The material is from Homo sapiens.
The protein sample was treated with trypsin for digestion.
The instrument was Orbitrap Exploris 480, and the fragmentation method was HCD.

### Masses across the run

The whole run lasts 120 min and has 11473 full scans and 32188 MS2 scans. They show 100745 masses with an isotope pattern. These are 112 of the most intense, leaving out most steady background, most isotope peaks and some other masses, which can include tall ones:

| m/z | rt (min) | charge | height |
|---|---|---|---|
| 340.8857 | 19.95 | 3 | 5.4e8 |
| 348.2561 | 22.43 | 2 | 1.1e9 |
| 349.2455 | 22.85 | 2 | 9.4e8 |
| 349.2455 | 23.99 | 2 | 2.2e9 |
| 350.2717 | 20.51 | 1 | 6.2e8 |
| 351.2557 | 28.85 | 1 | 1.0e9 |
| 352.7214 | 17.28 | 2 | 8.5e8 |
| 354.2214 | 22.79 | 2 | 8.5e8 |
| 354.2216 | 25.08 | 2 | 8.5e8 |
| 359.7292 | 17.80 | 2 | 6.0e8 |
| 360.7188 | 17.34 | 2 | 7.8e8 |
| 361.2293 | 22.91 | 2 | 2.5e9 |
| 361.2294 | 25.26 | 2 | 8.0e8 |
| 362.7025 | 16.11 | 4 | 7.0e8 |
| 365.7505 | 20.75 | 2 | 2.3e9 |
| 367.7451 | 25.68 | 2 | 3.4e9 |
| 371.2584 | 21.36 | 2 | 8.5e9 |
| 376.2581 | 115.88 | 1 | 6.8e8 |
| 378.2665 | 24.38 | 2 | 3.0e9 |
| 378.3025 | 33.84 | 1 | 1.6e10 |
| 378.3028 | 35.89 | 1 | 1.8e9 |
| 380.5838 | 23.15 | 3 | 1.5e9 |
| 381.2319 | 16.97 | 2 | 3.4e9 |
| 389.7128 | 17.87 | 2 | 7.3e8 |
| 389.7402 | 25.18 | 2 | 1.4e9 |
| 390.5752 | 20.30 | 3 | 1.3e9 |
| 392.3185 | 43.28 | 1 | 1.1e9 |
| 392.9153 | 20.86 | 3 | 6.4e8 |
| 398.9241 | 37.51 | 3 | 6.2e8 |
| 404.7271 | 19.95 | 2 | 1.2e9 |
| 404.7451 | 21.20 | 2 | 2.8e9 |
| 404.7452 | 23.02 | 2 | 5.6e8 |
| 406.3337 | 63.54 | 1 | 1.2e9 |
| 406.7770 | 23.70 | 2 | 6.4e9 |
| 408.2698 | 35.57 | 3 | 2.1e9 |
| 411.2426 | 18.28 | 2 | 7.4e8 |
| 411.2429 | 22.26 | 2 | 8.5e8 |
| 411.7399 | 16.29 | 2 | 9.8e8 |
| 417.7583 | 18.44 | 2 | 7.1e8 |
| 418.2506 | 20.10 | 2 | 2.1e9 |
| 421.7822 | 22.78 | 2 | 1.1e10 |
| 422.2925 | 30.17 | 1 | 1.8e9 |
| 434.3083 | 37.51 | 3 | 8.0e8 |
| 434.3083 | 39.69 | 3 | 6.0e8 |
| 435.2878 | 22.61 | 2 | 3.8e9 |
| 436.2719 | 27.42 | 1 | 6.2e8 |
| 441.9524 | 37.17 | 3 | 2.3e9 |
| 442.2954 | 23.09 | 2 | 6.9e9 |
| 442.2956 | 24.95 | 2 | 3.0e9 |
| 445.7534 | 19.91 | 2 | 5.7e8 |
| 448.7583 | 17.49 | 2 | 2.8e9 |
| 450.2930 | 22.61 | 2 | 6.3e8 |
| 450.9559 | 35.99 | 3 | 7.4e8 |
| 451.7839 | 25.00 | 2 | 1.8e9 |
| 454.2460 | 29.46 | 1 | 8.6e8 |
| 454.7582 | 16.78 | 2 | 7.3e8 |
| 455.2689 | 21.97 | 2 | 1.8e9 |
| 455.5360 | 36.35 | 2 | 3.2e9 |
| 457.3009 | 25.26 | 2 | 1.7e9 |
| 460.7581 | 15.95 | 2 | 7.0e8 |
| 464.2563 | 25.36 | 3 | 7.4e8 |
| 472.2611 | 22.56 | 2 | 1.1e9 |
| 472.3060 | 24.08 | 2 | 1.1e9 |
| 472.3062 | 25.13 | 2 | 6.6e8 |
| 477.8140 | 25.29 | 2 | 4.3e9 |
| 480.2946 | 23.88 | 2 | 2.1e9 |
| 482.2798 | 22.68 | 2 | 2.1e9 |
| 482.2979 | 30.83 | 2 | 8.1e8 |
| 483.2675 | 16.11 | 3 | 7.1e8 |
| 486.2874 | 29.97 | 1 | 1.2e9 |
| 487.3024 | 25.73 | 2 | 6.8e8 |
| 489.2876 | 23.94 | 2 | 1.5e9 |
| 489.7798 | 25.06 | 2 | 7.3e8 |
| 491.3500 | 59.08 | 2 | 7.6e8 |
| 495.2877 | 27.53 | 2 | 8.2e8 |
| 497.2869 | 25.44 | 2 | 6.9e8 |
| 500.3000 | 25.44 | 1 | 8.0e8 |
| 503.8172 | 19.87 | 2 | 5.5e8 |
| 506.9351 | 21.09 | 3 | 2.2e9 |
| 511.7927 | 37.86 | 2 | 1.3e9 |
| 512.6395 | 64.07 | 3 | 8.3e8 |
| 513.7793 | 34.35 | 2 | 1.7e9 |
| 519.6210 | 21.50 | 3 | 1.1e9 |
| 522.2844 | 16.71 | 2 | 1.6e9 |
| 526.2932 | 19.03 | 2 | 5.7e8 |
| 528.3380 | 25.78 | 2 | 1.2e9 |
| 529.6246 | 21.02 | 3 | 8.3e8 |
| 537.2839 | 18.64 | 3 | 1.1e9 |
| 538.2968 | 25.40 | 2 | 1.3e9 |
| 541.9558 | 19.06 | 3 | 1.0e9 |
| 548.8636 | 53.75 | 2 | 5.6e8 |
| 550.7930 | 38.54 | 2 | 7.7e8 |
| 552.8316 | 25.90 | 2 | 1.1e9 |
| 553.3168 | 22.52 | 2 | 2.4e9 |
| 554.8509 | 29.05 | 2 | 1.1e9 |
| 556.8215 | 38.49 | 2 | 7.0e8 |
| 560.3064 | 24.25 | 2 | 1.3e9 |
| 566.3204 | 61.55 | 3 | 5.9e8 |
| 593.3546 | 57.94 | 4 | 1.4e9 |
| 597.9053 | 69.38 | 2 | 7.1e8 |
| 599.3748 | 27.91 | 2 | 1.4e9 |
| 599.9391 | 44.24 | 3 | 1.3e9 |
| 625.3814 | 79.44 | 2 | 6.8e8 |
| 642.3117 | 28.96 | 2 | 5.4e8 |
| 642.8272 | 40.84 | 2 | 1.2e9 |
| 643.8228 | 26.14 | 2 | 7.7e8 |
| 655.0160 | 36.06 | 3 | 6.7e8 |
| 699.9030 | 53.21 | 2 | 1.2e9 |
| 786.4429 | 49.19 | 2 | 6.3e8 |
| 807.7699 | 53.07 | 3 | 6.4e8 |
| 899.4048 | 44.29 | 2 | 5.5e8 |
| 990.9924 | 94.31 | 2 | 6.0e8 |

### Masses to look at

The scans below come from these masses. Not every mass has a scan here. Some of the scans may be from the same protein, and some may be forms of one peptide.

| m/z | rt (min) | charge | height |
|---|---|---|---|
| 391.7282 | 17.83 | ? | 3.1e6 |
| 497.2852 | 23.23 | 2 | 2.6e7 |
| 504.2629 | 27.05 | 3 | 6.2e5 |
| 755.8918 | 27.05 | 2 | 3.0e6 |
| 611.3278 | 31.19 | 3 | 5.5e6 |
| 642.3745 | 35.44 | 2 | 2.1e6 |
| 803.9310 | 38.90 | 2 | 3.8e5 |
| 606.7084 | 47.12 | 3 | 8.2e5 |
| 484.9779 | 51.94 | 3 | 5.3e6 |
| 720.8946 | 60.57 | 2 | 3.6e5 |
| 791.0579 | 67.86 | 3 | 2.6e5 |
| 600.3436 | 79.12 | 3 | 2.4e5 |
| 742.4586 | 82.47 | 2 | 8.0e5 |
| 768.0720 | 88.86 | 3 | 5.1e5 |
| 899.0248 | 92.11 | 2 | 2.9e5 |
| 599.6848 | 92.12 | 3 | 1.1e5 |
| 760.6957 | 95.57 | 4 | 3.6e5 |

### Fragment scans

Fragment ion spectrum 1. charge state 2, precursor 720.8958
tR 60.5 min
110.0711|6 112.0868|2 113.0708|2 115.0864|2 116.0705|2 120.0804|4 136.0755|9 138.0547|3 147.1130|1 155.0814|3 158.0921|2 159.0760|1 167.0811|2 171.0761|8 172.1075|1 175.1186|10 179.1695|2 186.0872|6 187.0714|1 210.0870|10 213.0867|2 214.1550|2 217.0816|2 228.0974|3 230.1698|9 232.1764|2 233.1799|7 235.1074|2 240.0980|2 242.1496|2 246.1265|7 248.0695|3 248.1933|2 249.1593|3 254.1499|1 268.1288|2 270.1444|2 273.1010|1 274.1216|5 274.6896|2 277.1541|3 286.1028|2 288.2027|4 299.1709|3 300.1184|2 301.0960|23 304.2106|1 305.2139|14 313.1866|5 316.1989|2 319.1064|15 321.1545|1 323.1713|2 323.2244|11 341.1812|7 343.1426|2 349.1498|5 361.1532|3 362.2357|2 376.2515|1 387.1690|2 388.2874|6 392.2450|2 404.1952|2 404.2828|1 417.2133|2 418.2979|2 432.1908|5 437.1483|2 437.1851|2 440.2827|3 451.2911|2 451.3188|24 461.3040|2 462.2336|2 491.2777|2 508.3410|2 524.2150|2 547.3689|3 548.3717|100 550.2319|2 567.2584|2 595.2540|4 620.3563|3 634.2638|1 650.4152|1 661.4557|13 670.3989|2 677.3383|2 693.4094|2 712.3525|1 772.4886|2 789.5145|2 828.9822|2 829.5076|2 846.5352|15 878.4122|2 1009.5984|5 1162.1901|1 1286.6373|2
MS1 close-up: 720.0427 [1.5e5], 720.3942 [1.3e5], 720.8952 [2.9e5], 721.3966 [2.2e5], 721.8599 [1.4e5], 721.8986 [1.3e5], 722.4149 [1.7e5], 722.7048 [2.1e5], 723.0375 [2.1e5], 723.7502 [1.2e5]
Ions assigned: 451.3188 is y1+, 548.3717 is y2+, 661.4557 is y3+, 789.5145 is y4+, 846.5352 is y5+, 1009.5984 is y6+, 159.0760 is b2+, 319.1064 is b3+, 432.1908 is b4+, 595.2540 is b5+, 772.4886 is y4-NH3+, 829.5076 is y5-NH3+, 301.0960 is b3-H2O+, 634.2638 is b6-H2O+, 404.1952 is a4+, 567.2584 is a5+, 158.0921 is internal GQ-CO, 186.0872 is internal GQ, 214.1550 is internal QL-CO, 242.1496 is internal QL, 246.1265 is internal C[+57.0215]L-CO, 248.0695 is internal SC[+57.0215], 249.1593 is internal LY-CO, 274.1216 is internal C[+57.0215]L, 277.1541 is internal LY, 299.1709 is internal GQL, 343.1426 is internal SC[+57.0215]L-H2O, 349.1498 is internal YGQ, 361.1532 is internal SC[+57.0215]L, 437.1851 is internal C[+57.0215]LY, 462.2336 is internal LYGQ, 524.2150 is internal SC[+57.0215]LY, 136.0755 is Y immonium, 305.2139 is intact tag
Possible identities: {"ASC[+57.0215]LYGQLPK[+304.2071]": "very strong"}
From: Glutathione S-transferase P (GSTP1, P09211)

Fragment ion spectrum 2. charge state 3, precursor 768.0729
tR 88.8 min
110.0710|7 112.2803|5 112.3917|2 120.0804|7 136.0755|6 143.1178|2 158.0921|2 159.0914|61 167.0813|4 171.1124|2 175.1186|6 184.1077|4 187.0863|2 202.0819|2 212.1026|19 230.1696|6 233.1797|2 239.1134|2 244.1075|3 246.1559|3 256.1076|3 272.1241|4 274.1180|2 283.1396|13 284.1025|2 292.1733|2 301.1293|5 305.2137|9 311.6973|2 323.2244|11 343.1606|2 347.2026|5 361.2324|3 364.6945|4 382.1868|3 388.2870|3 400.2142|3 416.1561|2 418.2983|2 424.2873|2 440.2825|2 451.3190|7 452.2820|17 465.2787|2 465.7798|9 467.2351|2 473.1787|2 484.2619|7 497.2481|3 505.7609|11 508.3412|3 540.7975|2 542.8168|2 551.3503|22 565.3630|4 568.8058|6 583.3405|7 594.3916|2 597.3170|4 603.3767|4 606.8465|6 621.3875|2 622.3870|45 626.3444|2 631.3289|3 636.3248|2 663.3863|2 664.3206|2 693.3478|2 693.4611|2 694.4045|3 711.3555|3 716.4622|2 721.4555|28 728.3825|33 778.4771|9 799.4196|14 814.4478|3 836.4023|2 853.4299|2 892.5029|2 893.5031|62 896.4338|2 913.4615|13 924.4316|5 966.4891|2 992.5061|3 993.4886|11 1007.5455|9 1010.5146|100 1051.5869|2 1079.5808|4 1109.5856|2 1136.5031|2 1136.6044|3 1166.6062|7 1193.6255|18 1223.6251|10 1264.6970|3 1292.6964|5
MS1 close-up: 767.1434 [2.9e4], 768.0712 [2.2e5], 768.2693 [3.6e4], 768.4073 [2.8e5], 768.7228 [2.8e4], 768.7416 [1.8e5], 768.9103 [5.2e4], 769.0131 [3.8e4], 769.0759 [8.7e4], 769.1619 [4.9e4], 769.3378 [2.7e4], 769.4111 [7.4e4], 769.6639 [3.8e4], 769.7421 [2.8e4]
Ions assigned: 175.1186 is y1+, 246.1559 is y2+, 347.2026 is y3+, 484.2619 is y4+, 631.3289 is y5+, 728.3825 is y6+, 364.6945 is y6++, 799.4196 is y7+, 400.2142 is y7++, 913.4615 is y8+, 1010.5146 is y9+, 505.7609 is y9++, 1109.5856 is y10+, 1166.6062 is y11+, 1223.6251 is y12+, 452.2820 is b1+, 551.3503 is b2+, 622.3870 is b3+, 721.4555 is b4+, 778.4771 is b5+, 893.5031 is b6+, 1079.5808 is b7+, 1136.6044 is b8+, 1193.6255 is b9+, 1292.6964 is b10+, 158.0921 is y1-NH3+, 467.2351 is y4-NH3+, 711.3555 is y6-NH3+, 896.4338 is y8-NH3+, 992.5061 is y9-H2O+, 993.4886 is y9-NH3+, 497.2481 is y9-NH3++, 424.2873 is a1+, 594.3916 is a3+, 693.4611 is a4+, 1051.5869 is a7+, 1264.6970 is a10+, 143.1178 is internal VA-CO, 171.1124 is internal VA, 184.1077 is internal PN-CO, 212.1026 is internal PN, 239.1134 is internal HT, 244.1075 is internal WG, 272.1241 is internal VGD, 283.1396 is internal PNA, 301.1293 is internal WGG, 343.1606 is internal AVGD, 382.1868 is internal PFH, 416.1561 is internal GDWG, 664.3206 is internal PNAPFH, 110.0710 is H immonium, 120.0804 is F immonium, 159.0914 is W immonium, 305.2137 is intact tag
Possible identities: {"[+304.2071]-FVAVGDWGGVPNAPFHTAR": "very strong"}
From: Tartrate-resistant acid phosphatase type 5 (ACP5, P13686)

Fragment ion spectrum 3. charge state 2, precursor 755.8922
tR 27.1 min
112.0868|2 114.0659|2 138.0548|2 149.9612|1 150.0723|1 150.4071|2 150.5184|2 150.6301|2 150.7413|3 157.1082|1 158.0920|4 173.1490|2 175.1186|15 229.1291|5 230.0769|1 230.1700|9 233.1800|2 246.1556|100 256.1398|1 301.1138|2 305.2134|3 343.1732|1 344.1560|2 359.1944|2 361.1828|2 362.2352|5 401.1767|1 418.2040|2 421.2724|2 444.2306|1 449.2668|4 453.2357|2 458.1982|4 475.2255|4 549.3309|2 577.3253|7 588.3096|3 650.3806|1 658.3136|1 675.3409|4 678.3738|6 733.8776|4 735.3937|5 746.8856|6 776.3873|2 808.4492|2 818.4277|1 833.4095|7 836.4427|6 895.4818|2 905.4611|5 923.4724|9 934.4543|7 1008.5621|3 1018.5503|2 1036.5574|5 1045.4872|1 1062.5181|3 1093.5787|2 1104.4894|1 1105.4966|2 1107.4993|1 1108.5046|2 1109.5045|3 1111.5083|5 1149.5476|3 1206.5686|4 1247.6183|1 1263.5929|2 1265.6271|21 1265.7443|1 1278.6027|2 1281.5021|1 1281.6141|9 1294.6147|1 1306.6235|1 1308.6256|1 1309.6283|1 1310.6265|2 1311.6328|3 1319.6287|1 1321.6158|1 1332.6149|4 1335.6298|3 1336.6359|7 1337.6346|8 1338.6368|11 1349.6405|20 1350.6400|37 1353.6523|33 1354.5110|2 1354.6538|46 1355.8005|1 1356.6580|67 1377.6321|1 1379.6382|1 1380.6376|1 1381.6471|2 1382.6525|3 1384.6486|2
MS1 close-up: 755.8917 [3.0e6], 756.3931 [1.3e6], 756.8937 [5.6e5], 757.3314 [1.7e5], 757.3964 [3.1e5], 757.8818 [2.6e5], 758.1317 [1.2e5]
Ions assigned: 175.1186 is y1+, 246.1556 is y2+, 361.1828 is y3+, 418.2040 is y4+, 475.2255 is y5+, 588.3096 is y6+, 675.3409 is y7+, 776.3873 is y8+, 833.4095 is y9+, 934.4543 is y10+, 1062.5181 is y11+, 1149.5476 is y12+, 362.2352 is b1+, 449.2668 is b2+, 577.3253 is b3+, 678.3738 is b4+, 735.3937 is b5+, 836.4427 is b6+, 923.4724 is b7+, 1036.5574 is b8+, 1093.5787 is b9+, 1265.6271 is b11+, 157.1082 is y1-H2O+, 158.0920 is y1-NH3+, 229.1291 is y2-NH3+, 343.1732 is y3-H2O+, 344.1560 is y3-NH3+, 401.1767 is y4-NH3+, 458.1982 is y5-NH3+, 658.3136 is y7-NH3+, 1045.4872 is y11-NH3+, 818.4277 is b6-H2O+, 905.4611 is b7-H2O+, 1018.5503 is b8-H2O+, 1247.6183 is b11-H2O+, 1319.6287 is b12-NH3+, 421.2724 is a2+, 549.3309 is a3+, 650.3806 is a4+, 808.4492 is a6+, 895.4818 is a7+, 1008.5621 is a8+, 746.8856 is precursor-H2O++, 230.0769 is internal GGD, 301.1138 is internal GGDA, 359.1944 is internal GTSI, 112.0868 is R-NH3 immonium, 305.2134 is intact tag
Possible identities: {"[+304.2071]-GSQTGTSIGGDAR": "very strong"}
From: Synemin (SYNM, O15061)

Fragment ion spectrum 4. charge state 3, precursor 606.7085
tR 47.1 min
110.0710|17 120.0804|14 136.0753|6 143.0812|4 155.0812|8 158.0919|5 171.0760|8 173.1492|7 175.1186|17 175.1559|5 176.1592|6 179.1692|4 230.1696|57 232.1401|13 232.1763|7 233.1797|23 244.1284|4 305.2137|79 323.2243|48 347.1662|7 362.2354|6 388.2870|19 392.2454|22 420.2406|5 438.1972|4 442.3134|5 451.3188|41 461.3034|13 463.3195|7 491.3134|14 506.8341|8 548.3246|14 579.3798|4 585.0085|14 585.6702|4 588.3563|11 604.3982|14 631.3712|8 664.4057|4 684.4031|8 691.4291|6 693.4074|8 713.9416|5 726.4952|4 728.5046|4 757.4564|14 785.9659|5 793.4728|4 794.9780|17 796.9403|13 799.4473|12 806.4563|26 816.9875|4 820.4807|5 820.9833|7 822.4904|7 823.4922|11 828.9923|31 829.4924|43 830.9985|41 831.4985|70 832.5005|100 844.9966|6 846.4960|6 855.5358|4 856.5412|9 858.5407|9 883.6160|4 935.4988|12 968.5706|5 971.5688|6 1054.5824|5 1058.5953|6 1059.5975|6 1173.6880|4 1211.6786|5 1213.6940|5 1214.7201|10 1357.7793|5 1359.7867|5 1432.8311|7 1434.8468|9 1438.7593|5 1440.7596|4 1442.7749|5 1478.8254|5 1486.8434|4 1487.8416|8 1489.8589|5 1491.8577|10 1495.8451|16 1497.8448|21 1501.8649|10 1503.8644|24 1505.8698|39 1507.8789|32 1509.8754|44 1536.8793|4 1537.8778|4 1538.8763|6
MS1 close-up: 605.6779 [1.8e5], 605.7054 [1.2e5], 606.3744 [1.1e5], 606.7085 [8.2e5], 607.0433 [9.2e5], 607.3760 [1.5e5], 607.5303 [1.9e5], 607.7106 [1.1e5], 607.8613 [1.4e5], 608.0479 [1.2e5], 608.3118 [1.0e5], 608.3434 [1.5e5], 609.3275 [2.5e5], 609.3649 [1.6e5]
Ions assigned: 451.3188 is y1+, 883.6160 is y2+, 442.3134 is y2++, 506.8341 is y3++, 1214.7201 is y5+, 664.4057 is y6++, 713.9416 is y7++, 392.2454 is b1+, 491.3134 is b2+, 604.3982 is b3+, 691.4291 is b4+, 806.4563 is b5+, 935.4988 is b6+, 684.4031 is b7++, 463.3195 is a2+, 305.2137 is intact tag
Possible identities: {"[+304.2071]-SVISDEK[+304.2071]K[+304.2071]": "strong"}
From: Synemin (SYNM, O15061)

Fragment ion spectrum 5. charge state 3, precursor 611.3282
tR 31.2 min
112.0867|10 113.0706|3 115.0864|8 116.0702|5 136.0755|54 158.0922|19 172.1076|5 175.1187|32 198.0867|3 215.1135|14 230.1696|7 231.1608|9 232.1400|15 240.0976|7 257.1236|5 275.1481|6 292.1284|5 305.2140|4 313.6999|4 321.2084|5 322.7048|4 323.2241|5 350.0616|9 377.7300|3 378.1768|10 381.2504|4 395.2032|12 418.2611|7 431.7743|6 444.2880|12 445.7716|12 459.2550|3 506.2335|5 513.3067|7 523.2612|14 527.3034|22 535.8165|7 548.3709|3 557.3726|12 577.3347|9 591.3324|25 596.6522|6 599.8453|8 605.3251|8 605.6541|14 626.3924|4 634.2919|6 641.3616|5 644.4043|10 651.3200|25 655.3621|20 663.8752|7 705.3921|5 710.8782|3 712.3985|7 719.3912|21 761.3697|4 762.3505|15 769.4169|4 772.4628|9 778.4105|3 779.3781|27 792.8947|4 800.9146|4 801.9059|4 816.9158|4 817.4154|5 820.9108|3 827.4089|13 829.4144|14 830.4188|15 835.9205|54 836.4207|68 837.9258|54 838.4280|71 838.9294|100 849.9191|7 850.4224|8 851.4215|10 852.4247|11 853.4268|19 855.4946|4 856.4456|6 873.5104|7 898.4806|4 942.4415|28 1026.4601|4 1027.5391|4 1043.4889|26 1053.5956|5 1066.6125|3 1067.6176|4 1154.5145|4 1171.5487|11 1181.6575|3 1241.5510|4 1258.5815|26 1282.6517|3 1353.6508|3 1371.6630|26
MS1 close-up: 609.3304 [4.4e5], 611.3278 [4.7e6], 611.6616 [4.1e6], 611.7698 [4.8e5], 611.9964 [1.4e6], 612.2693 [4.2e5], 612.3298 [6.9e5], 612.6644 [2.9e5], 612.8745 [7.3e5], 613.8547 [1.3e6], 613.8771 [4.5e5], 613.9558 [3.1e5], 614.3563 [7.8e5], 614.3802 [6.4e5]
Ions assigned: 175.1187 is y1+, 232.1400 is y2+, 395.2032 is y3+, 523.2612 is y4+, 651.3200 is y5+, 779.3781 is y6+, 942.4415 is y7+, 1043.4889 is y8+, 1171.5487 is y9+, 1258.5815 is y10+, 1371.6630 is y11+, 231.1608 is b1++, 445.7716 is b5++, 1053.5956 is b6+, 527.3034 is b6++, 1181.6575 is b7+, 591.3324 is b7++, 655.3621 is b8++, 719.3912 is b9++, 158.0922 is y1-NH3+, 215.1135 is y2-NH3+, 378.1768 is y3-NH3+, 506.2335 is y4-NH3+, 634.2919 is y5-NH3+, 762.3505 is y6-NH3+, 1026.4601 is y8-NH3+, 1154.5145 is y9-NH3+, 1241.5510 is y10-NH3+, 1353.6508 is y11-H2O+, 557.3726 is b2-NH3+, 644.4043 is b3-NH3+, 322.7048 is b3-NH3++, 772.4628 is b4-NH3+, 873.5104 is b5-NH3+, 710.8782 is b9-NH3++, 605.3251 is precursor-H2O+++, 605.6541 is precursor-NH3+++, 257.1236 is internal QQ, 292.1284 is internal YQ, 112.0867 is R-NH3 immonium, 136.0755 is Y immonium, 305.2140 is intact tag
Possible identities: {"[+304.2071]-RISQTYQQQYGR": "very strong"}
From: Annexin A4 (ANXA4, P09525)

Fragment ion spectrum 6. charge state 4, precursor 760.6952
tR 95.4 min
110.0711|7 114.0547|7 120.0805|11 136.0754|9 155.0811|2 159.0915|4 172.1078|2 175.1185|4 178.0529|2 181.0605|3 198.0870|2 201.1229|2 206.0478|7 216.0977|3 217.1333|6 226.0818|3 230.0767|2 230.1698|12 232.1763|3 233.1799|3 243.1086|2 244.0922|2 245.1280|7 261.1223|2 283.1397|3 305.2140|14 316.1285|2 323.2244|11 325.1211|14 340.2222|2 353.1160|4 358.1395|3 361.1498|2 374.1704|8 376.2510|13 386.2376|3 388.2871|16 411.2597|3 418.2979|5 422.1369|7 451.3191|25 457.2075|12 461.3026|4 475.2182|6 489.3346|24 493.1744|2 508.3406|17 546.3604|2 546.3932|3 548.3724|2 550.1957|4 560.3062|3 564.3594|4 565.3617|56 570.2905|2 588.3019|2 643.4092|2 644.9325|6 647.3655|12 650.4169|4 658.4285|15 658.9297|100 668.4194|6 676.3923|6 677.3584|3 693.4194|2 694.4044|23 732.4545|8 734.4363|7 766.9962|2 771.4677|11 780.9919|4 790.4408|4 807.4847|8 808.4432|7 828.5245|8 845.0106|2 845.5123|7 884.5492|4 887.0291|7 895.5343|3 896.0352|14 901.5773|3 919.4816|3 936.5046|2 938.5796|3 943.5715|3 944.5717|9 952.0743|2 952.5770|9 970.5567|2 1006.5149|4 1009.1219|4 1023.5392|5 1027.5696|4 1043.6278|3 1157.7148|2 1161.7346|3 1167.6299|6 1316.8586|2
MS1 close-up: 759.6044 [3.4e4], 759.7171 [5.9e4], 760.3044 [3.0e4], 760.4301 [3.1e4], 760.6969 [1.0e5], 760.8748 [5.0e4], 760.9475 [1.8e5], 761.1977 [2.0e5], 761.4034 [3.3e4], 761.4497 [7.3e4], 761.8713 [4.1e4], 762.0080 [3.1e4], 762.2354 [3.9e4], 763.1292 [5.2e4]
Ions assigned: 451.3191 is y1+, 508.3406 is y2+, 565.3617 is y3+, 693.4194 is y4+, 808.4432 is y5+, 936.5046 is y6+, 1023.5392 is y7+, 376.2510 is b1+, 489.3346 is b2+, 643.4092 is b4+, 771.4677 is b5+, 884.5492 is b6+, 1316.8586 is b7+, 658.9297 is b7++, 780.9919 is b9++, 845.5123 is b10++, 896.0352 is b11++, 952.5770 is b12++, 1009.1219 is b13++, 676.3923 is y4-NH3+, 919.4816 is y6-NH3+, 1006.5149 is y7-NH3+, 560.3062 is y8-NH3++, 650.4169 is b7-NH3++, 887.0291 is b11-H2O++, 943.5715 is b12-H2O++, 1043.6278 is b14-H2O++, 155.0811 is internal PG, 198.0870 is internal SQ-H2O, 201.1229 is internal LS, 216.0977 is internal SQ, 217.1333 is internal PF-CO, 243.1086 is internal QGG, 244.0922 is internal QN[+0.9840], 245.1280 is internal PF, 283.1397 is internal PGQ, 374.1704 is internal PFE, 475.2182 is internal PFET, 546.3932 is internal LK[+304.2071], 588.3019 is internal PFETL, 828.5245 is internal PGQLK[+304.2071], 120.0805 is F immonium, 305.2140 is intact tag
Possible identities: {"[+304.2071]-ALPGQLK[+304.2071]PFETLLSQN[+0.9840]QGGK[+304.2071]": "weak", "[+304.2071]-ALPGQLK[+304.2071]PFETLLSQNQ[+0.9840]GGK[+304.2071]": "very weak"}
The peaks do not settle the modification site.
From: Glutathione S-transferase P (GSTP1, P09211)

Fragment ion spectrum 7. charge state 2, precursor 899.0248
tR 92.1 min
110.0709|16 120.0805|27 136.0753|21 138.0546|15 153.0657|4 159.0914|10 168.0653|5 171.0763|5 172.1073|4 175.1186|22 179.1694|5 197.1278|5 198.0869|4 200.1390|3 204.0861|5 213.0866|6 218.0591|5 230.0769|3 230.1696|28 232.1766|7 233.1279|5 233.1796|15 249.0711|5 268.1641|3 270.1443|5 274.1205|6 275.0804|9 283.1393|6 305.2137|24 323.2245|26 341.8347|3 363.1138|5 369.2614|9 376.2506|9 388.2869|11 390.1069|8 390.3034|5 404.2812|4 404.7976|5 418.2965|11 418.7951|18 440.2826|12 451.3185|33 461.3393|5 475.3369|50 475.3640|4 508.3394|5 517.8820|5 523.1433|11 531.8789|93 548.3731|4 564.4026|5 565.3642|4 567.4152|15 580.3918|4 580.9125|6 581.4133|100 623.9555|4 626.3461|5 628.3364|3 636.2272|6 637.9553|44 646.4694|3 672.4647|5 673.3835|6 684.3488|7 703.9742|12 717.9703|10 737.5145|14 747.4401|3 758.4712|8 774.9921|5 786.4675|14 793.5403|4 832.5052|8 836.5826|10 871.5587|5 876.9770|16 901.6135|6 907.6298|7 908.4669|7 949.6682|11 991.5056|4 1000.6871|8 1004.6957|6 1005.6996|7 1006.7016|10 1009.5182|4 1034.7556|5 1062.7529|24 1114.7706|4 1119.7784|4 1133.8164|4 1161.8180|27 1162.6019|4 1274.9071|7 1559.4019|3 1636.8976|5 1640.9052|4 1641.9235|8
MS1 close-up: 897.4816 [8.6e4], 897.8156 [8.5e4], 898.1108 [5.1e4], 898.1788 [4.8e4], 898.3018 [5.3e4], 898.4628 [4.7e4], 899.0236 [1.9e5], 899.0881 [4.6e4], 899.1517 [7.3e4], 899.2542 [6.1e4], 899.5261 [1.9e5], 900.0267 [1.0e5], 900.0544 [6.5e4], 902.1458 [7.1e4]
Ions assigned: 249.0711 is y2+, 363.1138 is y4+, 523.1433 is y5+, 636.2272 is y6+, 737.5145 is b1+, 836.5826 is b2+, 949.6682 is b3+, 1062.7529 is b4+, 1161.8180 is b5+, 581.4133 is b5++, 1274.9071 is b6+, 637.9553 is b6++, 717.9703 is b7++, 774.9921 is b9++, 832.5052 is b10++, 1034.7556 is a4+, 230.0769 is internal GGD, 275.0804 is internal C[+57.0215]GG, 390.1069 is internal C[+57.0215]GGD, 305.2137 is intact tag
Possible identities: {"[+304.2071]-K[+304.2071]VLLVLC[+57.0215]GGDD": "very strong"}
From: Annexin A4 (ANXA4, P09525)

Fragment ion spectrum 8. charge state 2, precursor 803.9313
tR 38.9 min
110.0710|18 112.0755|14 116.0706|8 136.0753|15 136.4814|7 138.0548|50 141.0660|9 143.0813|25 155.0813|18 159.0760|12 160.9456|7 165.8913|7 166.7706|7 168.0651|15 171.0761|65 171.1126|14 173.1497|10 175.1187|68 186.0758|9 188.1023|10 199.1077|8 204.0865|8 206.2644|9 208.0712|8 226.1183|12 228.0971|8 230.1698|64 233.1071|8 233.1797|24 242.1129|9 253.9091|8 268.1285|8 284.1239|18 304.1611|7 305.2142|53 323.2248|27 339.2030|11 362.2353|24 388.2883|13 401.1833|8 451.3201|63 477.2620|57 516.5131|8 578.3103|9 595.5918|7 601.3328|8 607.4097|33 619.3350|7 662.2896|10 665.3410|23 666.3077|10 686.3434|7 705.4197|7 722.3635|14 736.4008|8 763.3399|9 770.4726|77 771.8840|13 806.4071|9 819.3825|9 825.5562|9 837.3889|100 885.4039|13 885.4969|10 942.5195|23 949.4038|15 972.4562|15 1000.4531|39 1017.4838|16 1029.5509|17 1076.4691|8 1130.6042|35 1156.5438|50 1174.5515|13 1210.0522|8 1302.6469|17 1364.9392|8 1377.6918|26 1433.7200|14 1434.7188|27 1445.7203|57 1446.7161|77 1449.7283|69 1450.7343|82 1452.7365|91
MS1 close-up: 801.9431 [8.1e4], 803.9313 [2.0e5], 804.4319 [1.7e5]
Ions assigned: 451.3201 is y1+, 607.4097 is y2+, 770.4726 is y3+, 885.4969 is y4+, 942.5195 is y5+, 1029.5509 is y6+, 1130.6042 is y7+, 362.2353 is b1+, 477.2620 is b2+, 578.3103 is b3+, 665.3410 is b4+, 722.3635 is b5+, 837.3889 is b6+, 1000.4531 is b7+, 1156.5438 is b8+, 819.3825 is b6-H2O+, 972.4562 is a7+, 136.0753 is Y immonium, 305.2142 is intact tag
Possible identities: {"[+304.2071]-GDTSGDYRK[+304.2071]": "strong"}
From: Annexin A4 (ANXA4, P09525) (or a close relative)

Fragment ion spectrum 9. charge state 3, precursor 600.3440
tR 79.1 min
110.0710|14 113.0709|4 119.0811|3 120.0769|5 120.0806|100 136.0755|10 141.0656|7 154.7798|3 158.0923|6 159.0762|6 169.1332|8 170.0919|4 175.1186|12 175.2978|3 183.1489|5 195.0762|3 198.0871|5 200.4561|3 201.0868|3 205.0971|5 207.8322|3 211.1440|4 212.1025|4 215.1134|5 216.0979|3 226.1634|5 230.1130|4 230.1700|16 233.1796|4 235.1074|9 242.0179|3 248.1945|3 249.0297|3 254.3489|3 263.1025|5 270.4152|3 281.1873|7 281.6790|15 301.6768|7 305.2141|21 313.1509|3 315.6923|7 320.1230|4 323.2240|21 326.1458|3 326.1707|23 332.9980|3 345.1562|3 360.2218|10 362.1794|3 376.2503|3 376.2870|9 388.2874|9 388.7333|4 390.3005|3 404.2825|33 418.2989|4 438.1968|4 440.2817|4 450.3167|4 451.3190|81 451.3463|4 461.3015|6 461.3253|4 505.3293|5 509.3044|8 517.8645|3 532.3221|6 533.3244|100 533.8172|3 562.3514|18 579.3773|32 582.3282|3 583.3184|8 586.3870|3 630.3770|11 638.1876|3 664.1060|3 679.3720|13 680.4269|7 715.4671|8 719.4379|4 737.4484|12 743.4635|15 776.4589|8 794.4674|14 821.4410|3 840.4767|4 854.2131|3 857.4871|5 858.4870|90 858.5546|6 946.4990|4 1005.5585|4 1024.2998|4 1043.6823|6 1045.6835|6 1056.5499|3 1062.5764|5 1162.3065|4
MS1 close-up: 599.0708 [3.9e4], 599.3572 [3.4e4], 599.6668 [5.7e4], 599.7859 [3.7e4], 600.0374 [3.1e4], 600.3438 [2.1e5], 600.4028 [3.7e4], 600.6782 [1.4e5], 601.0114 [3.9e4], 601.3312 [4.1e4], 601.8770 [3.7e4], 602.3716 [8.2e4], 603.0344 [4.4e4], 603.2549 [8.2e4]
Ions assigned: 451.3190 is y1+, 226.1634 is y1++, 579.3773 is y2+, 680.4269 is y3+, 737.4484 is y4+, 794.4674 is y5+, 404.2825 is b1+, 533.3244 is b2+, 630.3770 is b3+, 743.4635 is b4+, 858.4870 is b5+, 1005.5585 is b6+, 1062.5764 is b7+, 562.3514 is y2-NH3+, 281.6790 is y2-NH3++, 719.4379 is y4-H2O+, 360.2218 is y4-H2O++, 776.4589 is y5-H2O+, 388.7333 is y5-H2O++, 840.4767 is b5-H2O+, 376.2870 is a1+, 505.3293 is a2+, 715.4671 is a4+, 141.0656 is internal GT-H2O, 159.0762 is internal GT, 183.1489 is internal PL-CO, 198.0871 is internal GGT-H2O, 205.0971 is internal FG, 211.1440 is internal PL, 212.1025 is internal TQ-H2O, 216.0979 is internal GGT, 230.1130 is internal TQ, 235.1074 is internal DF-CO, 263.1025 is internal DF, 320.1230 is internal DFG, 326.1707 is internal PLD, 120.0806 is F immonium, 305.2141 is intact tag
Possible identities: {"[+304.2071]-VEPLDFGGTQK[+304.2071]": "very strong"}
From: Beta-hexosaminidase subunit beta (HEXB, P07686)

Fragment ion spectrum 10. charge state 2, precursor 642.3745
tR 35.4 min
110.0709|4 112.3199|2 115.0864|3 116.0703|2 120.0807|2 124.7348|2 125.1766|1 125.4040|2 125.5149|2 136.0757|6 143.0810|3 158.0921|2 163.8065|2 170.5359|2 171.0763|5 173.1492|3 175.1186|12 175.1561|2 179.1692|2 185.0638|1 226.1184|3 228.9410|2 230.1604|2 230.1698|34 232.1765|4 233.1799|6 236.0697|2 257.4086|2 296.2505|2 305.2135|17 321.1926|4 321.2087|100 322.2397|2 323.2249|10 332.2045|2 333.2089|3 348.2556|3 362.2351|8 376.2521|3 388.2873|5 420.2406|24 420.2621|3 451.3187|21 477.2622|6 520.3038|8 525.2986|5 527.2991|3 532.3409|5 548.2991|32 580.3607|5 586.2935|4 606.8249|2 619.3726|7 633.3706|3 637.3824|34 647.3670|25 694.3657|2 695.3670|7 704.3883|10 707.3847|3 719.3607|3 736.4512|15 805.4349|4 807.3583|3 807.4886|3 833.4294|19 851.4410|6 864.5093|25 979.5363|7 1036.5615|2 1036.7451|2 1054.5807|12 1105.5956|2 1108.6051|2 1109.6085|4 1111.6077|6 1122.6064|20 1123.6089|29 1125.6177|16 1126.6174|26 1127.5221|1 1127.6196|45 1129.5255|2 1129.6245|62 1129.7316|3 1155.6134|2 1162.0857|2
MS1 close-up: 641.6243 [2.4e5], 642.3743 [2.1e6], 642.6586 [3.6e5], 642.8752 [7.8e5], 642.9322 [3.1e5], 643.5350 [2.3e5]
Ions assigned: 451.3187 is y1+, 580.3607 is y2+, 637.3824 is y3+, 736.4512 is y4+, 807.4886 is y5+, 864.5093 is y6+, 420.2406 is b1+, 477.2622 is b2+, 548.2991 is b3+, 647.3670 is b4+, 704.3883 is b5+, 833.4294 is b6+, 619.3726 is y3-H2O+, 520.3038 is a3+, 805.4349 is a6+, 633.3706 is precursor-H2O++, 305.2135 is intact tag
Possible identities: {"[+304.2071]-DGAVGEK[+304.2071]": "very strong"}
From: Synemin (SYNM, O15061)

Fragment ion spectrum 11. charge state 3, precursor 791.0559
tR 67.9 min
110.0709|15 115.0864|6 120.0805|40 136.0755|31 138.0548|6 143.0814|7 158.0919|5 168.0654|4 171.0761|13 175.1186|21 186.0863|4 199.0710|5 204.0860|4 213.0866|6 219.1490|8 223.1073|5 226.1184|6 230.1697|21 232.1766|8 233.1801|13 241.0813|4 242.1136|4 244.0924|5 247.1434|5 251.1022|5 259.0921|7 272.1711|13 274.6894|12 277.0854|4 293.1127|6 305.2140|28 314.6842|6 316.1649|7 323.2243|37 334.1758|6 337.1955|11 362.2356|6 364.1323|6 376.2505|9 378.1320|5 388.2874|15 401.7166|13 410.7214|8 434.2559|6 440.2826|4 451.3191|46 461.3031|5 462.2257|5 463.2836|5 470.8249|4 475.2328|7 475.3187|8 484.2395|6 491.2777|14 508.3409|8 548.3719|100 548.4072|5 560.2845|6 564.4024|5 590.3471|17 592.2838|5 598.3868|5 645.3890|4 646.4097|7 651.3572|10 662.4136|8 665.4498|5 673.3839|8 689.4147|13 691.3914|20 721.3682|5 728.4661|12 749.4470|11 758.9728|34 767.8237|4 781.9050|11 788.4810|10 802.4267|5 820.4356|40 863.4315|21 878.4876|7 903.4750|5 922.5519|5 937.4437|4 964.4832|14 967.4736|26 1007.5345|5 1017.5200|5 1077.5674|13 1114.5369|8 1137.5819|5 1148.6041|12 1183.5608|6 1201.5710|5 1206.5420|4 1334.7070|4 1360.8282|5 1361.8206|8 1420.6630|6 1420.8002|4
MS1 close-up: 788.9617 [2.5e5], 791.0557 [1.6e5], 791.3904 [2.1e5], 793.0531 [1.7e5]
Ions assigned: 451.3191 is y1+, 548.3719 is y2+, 274.6894 is y2++, 662.4136 is y3+, 749.4470 is y4+, 878.4876 is y5+, 1007.5345 is y6+, 362.2356 is b1+, 491.2777 is b2+, 590.3471 is b3+, 691.3914 is b4+, 820.4356 is b5+, 967.4736 is b6+, 1114.5369 is b7+, 1201.5710 is b8+, 645.3890 is y3-NH3+, 673.3839 is b4-H2O+, 802.4267 is b5-H2O+, 903.4750 is b6-CH4SO+, 1183.5608 is b8-H2O+, 463.2836 is a2+, 378.1320 is internal TEM[+15.9949], 120.0805 is F immonium, 136.0755 is Y immonium, 305.2140 is intact tag
Possible identities: {"[+304.2071]-GEVTEM[+15.9949]FSYEESNPK[+304.2071]": "very strong"}
From: Signal peptide peptidase (HM13, Q8TCT9)

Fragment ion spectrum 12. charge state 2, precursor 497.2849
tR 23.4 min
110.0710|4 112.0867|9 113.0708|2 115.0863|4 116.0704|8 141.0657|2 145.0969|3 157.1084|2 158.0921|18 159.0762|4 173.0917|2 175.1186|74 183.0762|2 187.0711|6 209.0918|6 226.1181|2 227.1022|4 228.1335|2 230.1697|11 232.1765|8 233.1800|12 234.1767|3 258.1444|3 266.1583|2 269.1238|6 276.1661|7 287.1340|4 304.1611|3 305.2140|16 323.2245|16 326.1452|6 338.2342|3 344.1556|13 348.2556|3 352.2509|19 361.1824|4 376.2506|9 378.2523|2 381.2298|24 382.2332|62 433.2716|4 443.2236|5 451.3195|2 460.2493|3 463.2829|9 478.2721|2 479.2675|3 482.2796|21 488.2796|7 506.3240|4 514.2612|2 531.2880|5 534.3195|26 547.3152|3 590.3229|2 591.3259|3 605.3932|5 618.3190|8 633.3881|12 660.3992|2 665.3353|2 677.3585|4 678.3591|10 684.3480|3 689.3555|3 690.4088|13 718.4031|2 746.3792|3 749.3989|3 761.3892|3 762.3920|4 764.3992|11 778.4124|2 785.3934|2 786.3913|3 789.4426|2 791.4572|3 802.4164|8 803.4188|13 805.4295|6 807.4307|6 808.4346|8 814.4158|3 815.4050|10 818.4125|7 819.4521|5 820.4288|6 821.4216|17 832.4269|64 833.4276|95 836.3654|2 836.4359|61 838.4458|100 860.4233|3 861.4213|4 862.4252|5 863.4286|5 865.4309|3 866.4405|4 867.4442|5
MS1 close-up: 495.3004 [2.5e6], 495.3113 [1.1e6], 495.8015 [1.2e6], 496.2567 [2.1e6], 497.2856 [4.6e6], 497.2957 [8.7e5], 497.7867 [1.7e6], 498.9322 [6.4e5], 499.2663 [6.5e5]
Ions assigned: 175.1186 is y1+, 304.1611 is y2+, 361.1824 is y3+, 460.2493 is y4+, 531.2880 is y5+, 618.3190 is y6+, 376.2506 is b1+, 463.2829 is b2+, 534.3195 is b3+, 633.3881 is b4+, 690.4088 is b5+, 819.4521 is b6+, 157.1084 is y1-H2O+, 158.0921 is y1-NH3+, 287.1340 is y2-NH3+, 344.1556 is y3-NH3+, 443.2236 is y4-NH3+, 514.2612 is y5-NH3+, 348.2556 is a1+, 506.3240 is a3+, 605.3932 is a4+, 791.4572 is a6+, 488.2796 is precursor-H2O++, 228.1335 is internal AVG, 258.1444 is internal SAV, 112.0867 is R-NH3 immonium, 305.2140 is intact tag
Possible identities: {"[+304.2071]-ASAVGER": "very strong"}
From: Beta-hexosaminidase subunit beta (HEXB, P07686)

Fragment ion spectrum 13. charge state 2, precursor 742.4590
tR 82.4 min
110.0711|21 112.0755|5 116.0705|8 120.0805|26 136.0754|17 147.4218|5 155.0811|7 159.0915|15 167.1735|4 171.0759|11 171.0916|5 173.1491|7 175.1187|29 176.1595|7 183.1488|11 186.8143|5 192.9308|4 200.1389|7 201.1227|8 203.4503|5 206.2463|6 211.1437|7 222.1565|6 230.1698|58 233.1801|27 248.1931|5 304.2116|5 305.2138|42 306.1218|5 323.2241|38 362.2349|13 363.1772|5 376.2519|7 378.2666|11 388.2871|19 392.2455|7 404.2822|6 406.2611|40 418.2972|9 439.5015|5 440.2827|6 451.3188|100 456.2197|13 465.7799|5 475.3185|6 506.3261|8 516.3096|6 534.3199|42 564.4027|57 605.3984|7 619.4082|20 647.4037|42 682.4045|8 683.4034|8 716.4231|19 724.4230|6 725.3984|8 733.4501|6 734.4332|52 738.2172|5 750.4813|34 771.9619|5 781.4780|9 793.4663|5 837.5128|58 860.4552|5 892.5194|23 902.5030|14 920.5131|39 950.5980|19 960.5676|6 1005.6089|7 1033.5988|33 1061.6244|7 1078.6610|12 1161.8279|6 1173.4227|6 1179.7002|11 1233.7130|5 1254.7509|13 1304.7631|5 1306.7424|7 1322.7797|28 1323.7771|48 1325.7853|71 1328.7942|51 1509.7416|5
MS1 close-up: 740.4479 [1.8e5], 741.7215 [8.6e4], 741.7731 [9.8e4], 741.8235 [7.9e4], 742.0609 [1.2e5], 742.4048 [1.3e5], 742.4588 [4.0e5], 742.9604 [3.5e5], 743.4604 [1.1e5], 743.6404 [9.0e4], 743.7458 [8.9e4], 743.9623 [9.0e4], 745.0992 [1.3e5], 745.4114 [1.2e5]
Ions assigned: 451.3188 is y1+, 564.4027 is y2+, 750.4813 is y3+, 837.5128 is y4+, 950.5980 is y5+, 1078.6610 is y6+, 406.2611 is b1+, 534.3199 is b2+, 647.4037 is b3+, 734.4332 is b4+, 920.5131 is b5+, 1033.5988 is b6+, 1061.6244 is y6-NH3+, 516.3096 is b2-H2O+, 716.4231 is b4-H2O+, 902.5030 is b5-H2O+, 378.2666 is a1+, 506.3261 is a2+, 619.4082 is a3+, 892.5194 is a5+, 1005.6089 is a6+, 733.4501 is precursor-H2O++, 201.1227 is internal LS, 159.0915 is W immonium, 305.2138 is intact tag
Possible identities: {"[+304.2071]-TQLSWLK[+304.2071]": "very strong"}
From: Tartrate-resistant acid phosphatase type 5 (ACP5, P13686)

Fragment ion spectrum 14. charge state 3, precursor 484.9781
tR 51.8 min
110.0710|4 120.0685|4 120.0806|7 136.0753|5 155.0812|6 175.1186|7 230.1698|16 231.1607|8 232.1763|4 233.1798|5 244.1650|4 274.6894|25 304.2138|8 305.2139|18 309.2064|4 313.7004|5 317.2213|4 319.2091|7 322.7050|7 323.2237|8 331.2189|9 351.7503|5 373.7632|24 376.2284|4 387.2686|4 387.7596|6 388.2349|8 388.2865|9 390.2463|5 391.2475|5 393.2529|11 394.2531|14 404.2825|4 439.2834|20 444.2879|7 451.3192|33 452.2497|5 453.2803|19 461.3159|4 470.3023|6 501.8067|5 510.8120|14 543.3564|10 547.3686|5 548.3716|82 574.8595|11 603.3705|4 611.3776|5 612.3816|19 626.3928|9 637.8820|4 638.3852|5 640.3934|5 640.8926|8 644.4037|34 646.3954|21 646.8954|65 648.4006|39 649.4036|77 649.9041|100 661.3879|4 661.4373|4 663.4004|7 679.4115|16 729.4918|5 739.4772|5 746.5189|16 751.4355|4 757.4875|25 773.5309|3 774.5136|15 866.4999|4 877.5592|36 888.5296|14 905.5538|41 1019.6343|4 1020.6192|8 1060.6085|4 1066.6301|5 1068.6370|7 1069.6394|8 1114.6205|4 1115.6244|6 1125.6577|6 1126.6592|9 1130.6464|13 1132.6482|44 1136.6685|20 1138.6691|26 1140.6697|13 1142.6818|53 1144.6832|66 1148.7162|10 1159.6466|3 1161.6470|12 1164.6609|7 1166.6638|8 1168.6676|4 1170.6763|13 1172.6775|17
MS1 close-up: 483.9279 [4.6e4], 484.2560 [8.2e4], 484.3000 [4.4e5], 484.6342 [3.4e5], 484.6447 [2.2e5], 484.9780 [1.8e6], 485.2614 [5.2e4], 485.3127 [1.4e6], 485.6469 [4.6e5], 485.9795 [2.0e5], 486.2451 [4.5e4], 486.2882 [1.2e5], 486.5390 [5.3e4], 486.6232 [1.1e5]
Ions assigned: 451.3192 is y1+, 548.3716 is y2+, 274.6894 is y2++, 679.4115 is y3+, 461.3159 is b1+, 231.1607 is b1++, 331.2189 is b3++, 774.5136 is b4+, 387.7596 is b4++, 905.5538 is b5+, 453.2803 is b5++, 501.8067 is b6++, 388.2349 is y4-NH3++, 543.3564 is b2-NH3+, 644.4037 is b3-NH3+, 322.7050 is b3-NH3++, 757.4875 is b4-NH3+, 888.5296 is b5-NH3+, 746.5189 is a4+, 877.5592 is a5+, 305.2139 is intact tag
Possible identities: {"[+304.2071]-RVTIMPK[+304.2071]": "strong"}
From: Histone H3.3 (H3-3A, P84243) (or a close relative)

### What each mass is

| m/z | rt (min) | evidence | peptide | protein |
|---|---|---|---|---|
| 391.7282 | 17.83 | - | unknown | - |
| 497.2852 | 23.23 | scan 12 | [+304.2071]-ASAVGER | HEXB |
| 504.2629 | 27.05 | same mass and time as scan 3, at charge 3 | [+304.2071]-GSQTGTSIGGDAR | SYNM |
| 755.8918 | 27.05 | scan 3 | [+304.2071]-GSQTGTSIGGDAR | SYNM |
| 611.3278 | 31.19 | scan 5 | [+304.2071]-RISQTYQQQYGR | ANXA4 |
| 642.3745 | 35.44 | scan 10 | [+304.2071]-DGAVGEK[+304.2071] | SYNM |
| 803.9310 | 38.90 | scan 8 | [+304.2071]-GDTSGDYRK[+304.2071] | ANXA4 (or a close relative) |
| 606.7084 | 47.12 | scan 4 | [+304.2071]-SVISDEK[+304.2071]K[+304.2071] | SYNM |
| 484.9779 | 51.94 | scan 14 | [+304.2071]-RVTIMPK[+304.2071] | H3-3A (or a close relative) |
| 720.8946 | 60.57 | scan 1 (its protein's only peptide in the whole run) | ASC[+57.0215]LYGQLPK[+304.2071] | GSTP1 (rests on one peptide) |
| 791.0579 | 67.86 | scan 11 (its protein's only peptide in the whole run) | [+304.2071]-GEVTEM[+15.9949]FSYEESNPK[+304.2071] | HM13 (rests on one peptide) |
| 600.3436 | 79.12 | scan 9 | [+304.2071]-VEPLDFGGTQK[+304.2071] | HEXB |
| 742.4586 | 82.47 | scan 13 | [+304.2071]-TQLSWLK[+304.2071] | ACP5 |
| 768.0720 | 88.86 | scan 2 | [+304.2071]-FVAVGDWGGVPNAPFHTAR | ACP5 |
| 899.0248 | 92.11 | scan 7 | [+304.2071]-K[+304.2071]VLLVLC[+57.0215]GGDD | ANXA4 |
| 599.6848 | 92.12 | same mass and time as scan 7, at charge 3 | [+304.2071]-K[+304.2071]VLLVLC[+57.0215]GGDD | ANXA4 |
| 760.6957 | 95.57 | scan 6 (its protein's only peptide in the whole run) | [+304.2071]-ALPGQLK[+304.2071]PFETLLSQN[+0.9840]QGGK[+304.2071] (site uncertain) | GSTP1 (rests on one peptide) |

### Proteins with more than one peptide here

- Scans 1 and 6: 2 peptides of Glutathione S-transferase P (GSTP1, P09211). These scans cover residues 46-55 and 122-141 of its 210 residues.
- Scans 2 and 13: 2 peptides of Tartrate-resistant acid phosphatase type 5 (ACP5, P13686). These scans cover residues 28-46 and 183-189 of its 325 residues.
- Scans 3, 4 and 10: 3 peptides of Synemin (SYNM, O15061). These scans cover residues 383-395, 880-886 and 1540-1547 of its 1565 residues.
- Scans 5, 7 and 8: 3 peptides of Annexin A4 (ANXA4, P09525). These scans cover residues 123-134 and 301-319 of its 319 residues. 1 of the peptides could also come from a close relative.
- Scans 9 and 12: 2 peptides of Beta-hexosaminidase subunit beta (HEXB, P07686). These scans cover residues 466-476 and 506-512 of its 556 residues.